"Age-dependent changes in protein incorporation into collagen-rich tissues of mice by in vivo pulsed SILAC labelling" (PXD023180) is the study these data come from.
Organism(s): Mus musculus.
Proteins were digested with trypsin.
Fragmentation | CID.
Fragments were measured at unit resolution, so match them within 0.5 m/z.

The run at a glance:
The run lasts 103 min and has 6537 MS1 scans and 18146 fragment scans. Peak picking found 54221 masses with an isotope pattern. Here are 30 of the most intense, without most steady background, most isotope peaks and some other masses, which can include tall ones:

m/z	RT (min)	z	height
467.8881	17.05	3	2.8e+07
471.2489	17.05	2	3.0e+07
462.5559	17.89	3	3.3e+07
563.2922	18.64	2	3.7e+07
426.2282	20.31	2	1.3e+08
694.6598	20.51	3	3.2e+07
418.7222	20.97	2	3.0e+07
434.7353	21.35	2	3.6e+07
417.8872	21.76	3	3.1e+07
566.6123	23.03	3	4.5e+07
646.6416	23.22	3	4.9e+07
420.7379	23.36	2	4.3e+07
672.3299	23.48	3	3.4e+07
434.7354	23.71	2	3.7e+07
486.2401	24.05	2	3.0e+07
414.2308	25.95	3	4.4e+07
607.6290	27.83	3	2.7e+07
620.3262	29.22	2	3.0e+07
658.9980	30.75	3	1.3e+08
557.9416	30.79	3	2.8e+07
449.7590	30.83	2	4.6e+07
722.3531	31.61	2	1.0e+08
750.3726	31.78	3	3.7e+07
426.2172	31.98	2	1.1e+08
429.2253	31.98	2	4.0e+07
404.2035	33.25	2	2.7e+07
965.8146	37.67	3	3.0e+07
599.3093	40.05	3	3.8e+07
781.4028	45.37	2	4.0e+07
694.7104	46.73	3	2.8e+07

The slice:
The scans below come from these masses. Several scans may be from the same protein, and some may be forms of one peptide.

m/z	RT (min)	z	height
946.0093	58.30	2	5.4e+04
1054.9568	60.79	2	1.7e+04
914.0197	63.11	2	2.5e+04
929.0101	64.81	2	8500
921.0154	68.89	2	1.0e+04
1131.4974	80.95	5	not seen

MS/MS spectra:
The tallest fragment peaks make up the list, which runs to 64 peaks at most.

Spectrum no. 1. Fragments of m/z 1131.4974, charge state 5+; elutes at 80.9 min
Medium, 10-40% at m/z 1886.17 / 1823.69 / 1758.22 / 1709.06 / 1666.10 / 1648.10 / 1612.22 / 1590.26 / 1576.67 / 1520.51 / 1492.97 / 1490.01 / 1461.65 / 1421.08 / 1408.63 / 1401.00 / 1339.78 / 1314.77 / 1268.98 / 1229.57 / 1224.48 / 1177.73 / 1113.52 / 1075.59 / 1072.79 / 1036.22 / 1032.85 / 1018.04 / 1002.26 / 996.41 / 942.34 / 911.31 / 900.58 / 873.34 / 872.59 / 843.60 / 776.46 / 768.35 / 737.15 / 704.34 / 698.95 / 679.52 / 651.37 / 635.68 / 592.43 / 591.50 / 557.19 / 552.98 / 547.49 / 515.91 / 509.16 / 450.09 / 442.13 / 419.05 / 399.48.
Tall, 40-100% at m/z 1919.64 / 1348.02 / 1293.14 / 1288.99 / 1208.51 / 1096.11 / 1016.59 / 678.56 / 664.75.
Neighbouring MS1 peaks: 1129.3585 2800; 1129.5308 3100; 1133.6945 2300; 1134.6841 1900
Peak assignments: none made
Best match: no peptide assigned

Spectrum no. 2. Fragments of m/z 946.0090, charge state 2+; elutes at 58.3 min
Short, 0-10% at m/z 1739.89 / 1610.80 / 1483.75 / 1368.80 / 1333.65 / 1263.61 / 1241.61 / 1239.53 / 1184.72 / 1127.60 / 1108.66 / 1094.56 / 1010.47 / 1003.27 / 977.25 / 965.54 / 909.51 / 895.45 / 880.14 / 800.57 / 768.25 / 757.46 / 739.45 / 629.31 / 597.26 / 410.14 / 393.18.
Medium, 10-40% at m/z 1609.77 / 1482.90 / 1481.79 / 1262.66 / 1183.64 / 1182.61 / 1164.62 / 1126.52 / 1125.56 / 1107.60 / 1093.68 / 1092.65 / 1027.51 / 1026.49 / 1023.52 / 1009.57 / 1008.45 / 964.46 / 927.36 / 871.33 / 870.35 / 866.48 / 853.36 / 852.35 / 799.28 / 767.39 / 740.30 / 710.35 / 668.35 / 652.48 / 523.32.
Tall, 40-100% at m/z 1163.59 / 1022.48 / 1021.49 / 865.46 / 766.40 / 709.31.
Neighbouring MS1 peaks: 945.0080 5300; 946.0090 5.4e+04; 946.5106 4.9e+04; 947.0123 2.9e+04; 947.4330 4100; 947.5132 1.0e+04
Peak assignments: {"410.14": "y3 +QEK(+6.02)", "523.32": "y4 +I", "652.48": "y5 +E", "709.31": "y6 +G", "766.40": "y7 +G", "865.46": "y8 +V", "964.46": "y9 +V", "1021.49": "y10 +G", "1092.65": "y11 +A", "1163.59": "y12 +A", "1262.66": "y13 +V", "1333.65": "y14 +A", "629.31": "b6", "799.28": "b8 +VA", "870.35": "b9 +A", "927.36": "b10 +G", "1026.49": "b11 +V", "1125.56": "b12 +V", "1182.61": "b13 +G", "1239.53": "b14 +G", "1368.80": "b15 +E", "1481.79": "b16 +I", "1609.77": "b17 +Q", "393.18": "y3-NH3", "852.35": "b9-H2O", "909.51": "b10-H2O", "1008.45": "b11-H2O", "1107.60": "b12-H2O", "767.39": "y7 13C", "866.48": "y8 13C", "871.33": "b9 13C", "965.54": "y9 13C", "1022.48": "y10 13C", "1093.68": "y11 13C", "1108.66": "b12-H2O 13C", "1126.52": "b12 13C", "1263.61": "y13 13C", "1482.90": "b16 13C", "1610.80": "b17 13C"}
Best match: LSVEEAVAAGVVGGEIQEK(+6.02)
Confidence: high, 99%
Source protein: Epiplakin (Eppk1, Q8R0W0)

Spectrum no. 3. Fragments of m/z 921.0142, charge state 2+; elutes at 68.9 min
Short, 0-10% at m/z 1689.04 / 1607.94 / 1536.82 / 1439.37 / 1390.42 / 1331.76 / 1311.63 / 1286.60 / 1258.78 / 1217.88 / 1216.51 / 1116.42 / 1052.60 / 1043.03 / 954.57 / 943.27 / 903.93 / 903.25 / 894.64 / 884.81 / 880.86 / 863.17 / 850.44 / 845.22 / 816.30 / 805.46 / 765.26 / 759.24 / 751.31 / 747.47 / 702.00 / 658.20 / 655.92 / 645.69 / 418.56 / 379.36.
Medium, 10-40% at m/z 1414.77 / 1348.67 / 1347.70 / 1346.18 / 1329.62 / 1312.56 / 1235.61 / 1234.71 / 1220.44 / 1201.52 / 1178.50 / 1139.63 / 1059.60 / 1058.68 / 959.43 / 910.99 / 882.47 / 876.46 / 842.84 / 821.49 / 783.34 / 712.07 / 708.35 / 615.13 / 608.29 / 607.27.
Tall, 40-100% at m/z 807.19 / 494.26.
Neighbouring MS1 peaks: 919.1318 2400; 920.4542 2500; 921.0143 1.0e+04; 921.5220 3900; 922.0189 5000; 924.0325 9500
Peak assignments: {"494.26": "y4", "607.27": "y5 +L", "708.35": "y6 +T", "821.49": "y7 +L", "1052.60": "y10 +SGS", "1139.63": "y11 +S", "1286.60": "y12 +F", "1414.77": "y13 +Q", "876.46": "b8", "1234.71": "b12", "1347.70": "b13 +L", "1689.04": "b16 +PML", "379.36": "y3-H2O", "1116.42": "b11-NH3", "1216.51": "b12-H2O", "1329.62": "b13-H2O", "1235.61": "b12 13C", "1348.67": "b13 13C"}
Best match: ELLAQFSSGSLTLPMLK(+6.02)
Confidence: high, 99%
Source protein: Epiplakin (Eppk1, Q8R0W0)

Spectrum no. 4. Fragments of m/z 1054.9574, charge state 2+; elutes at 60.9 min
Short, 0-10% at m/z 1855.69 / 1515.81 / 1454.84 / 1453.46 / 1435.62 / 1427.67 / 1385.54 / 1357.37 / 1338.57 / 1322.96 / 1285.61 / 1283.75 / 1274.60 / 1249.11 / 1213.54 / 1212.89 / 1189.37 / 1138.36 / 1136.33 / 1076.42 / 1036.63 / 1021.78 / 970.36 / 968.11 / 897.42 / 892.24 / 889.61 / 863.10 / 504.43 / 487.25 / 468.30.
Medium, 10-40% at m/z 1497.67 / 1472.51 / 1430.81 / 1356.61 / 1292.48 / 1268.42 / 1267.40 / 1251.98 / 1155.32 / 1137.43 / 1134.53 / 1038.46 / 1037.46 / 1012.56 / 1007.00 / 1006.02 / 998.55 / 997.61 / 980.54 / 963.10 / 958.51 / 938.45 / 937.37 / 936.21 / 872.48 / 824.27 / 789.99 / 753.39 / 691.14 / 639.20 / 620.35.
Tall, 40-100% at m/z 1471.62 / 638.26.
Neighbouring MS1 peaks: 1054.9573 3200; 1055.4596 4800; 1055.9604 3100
Peak assignments: {"638.26": "y6", "753.39": "y7 +D", "824.27": "y8 +A", "937.37": "y9 +L", "1137.43": "y11 +SI", "1497.67": "y14 +DMN", "1285.61": "b11", "1356.61": "b12 +A", "1471.62": "b13 +D", "1855.69": "b17", "620.35": "y6-H2O", "1155.32": "b10-NH3", "1267.40": "b11-H2O", "1338.57": "b12-H2O", "1453.46": "b13-H2O", "639.20": "y6 13C", "938.45": "y9 13C", "1138.36": "y11 13C", "1472.51": "b13 13C"}
Best match: GYFDEDMNSILADPGDDTK(+6.02)
Confidence: fairly high, 90%
Source protein: Epiplakin (Eppk1, Q8R0W0)

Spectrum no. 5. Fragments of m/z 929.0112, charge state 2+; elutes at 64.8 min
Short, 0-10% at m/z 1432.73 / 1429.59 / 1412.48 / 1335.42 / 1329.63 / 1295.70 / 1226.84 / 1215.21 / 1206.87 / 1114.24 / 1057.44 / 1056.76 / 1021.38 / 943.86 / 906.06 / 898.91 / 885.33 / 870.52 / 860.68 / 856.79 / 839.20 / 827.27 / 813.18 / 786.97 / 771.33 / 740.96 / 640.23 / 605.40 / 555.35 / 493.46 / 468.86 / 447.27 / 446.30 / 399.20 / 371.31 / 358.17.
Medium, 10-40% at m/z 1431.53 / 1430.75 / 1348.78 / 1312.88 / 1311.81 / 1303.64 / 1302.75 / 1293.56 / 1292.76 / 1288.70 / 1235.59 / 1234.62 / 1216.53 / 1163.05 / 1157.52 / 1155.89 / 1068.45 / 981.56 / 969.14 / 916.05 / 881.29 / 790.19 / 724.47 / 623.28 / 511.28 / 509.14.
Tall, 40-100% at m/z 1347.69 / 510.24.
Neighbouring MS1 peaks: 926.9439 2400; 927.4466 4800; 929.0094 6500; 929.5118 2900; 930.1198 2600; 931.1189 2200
Compared with scan 3, this peptide measures about 15.99 Da heavier. The peaks in common include scan 3's b12 and b13. Shifted by that mass: that scan's y4 to 510.24, y5 to 623.28, y6 to 724.47, y10 to 1068.45, y12 to 1302.75.
Peak assignments: {"510.24": "y4", "623.28": "y5 +L", "724.47": "y6 +T", "981.56": "y9 +GSL", "1068.45": "y10 +S", "1302.75": "y12 +FS", "1430.75": "y13 +Q", "555.35": "b5", "1234.62": "b12", "1347.69": "b13 +L", "605.40": "y5-H2O", "771.33": "b7-H2O", "1216.53": "b12-H2O", "1329.63": "b13-H2O", "399.20": "a4", "511.28": "y4 13C", "1303.64": "y12 13C", "1348.78": "b13 13C"}
Best match: ELLAQFSSGSLTLPM(+15.99)LK(+6.02)
Confidence: medium, 65%
Alternative assignments: ELLAQFSSGSLTLP(+15.99)MLK(+6.02) - very low, 30%
Source protein: Epiplakin (Eppk1, Q8R0W0)

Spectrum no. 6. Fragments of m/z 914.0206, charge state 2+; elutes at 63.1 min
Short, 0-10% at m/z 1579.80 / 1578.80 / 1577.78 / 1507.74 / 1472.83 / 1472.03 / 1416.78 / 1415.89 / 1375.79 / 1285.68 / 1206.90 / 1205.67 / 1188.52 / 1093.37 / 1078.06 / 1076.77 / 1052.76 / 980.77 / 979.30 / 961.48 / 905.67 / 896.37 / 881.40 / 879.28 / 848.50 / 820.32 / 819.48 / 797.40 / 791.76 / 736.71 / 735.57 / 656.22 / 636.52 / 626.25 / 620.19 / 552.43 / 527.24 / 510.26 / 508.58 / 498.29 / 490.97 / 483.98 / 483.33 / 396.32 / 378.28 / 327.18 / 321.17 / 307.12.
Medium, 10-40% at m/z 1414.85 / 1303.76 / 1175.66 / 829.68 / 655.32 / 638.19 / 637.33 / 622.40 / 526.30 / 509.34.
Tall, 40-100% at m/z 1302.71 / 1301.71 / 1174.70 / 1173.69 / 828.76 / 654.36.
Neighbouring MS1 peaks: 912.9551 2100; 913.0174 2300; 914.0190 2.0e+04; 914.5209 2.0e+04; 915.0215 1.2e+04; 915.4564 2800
Peak assignments: {"321.17": "y3 +APK(+6.02)", "622.40": "y6 +SLT", "735.57": "y7 +I", "1076.77": "y10 +DLL", "1173.69": "y11 +P", "1301.71": "y12 +Q", "1414.85": "y13 +I", "1472.03": "y14 +G", "828.76": "y16++ +PS", "526.30": "b6", "654.36": "b7 +Q", "1205.67": "b12", "1577.78": "b16", "509.34": "b6-NH3", "637.33": "b7-NH3", "961.48": "b10-H2O", "498.29": "a6", "626.25": "a7", "510.26": "b6-NH3 13C", "527.24": "b6 13C", "655.32": "b7 13C", "736.71": "y7 13C", "1174.70": "y11 13C", "1302.71": "y12 13C", "1415.89": "y13 13C", "1578.80": "b16 13C"}
Best match: GNPSGIQPDLLISLTAPK(+6.02)
Confidence: high, 98%
Source protein: NAD(P)H-hydrate epimerase (Naxe, Q8K4Z3)

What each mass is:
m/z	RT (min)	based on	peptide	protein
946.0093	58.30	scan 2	LSVEEAVAAGVVGGEIQEK(+6.02)	Eppk1
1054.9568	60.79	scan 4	GYFDEDMNSILADPGDDTK(+6.02)	Eppk1
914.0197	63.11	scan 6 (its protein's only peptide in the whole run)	GNPSGIQPDLLISLTAPK(+6.02)	Naxe (rests on one peptide)
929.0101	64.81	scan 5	ELLAQFSSGSLTLPM(+15.99)LK(+6.02) (site uncertain)	Eppk1
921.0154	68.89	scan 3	ELLAQFSSGSLTLPMLK(+6.02)	Eppk1
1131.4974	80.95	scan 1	not assigned	-

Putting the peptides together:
- Scans 2, 3, 4 and 5: 3 peptides of Epiplakin (Eppk1, Q8R0W0). These scans cover residues 2289-2307, 2374-2392 and 2552-2568 of its 6548 residues.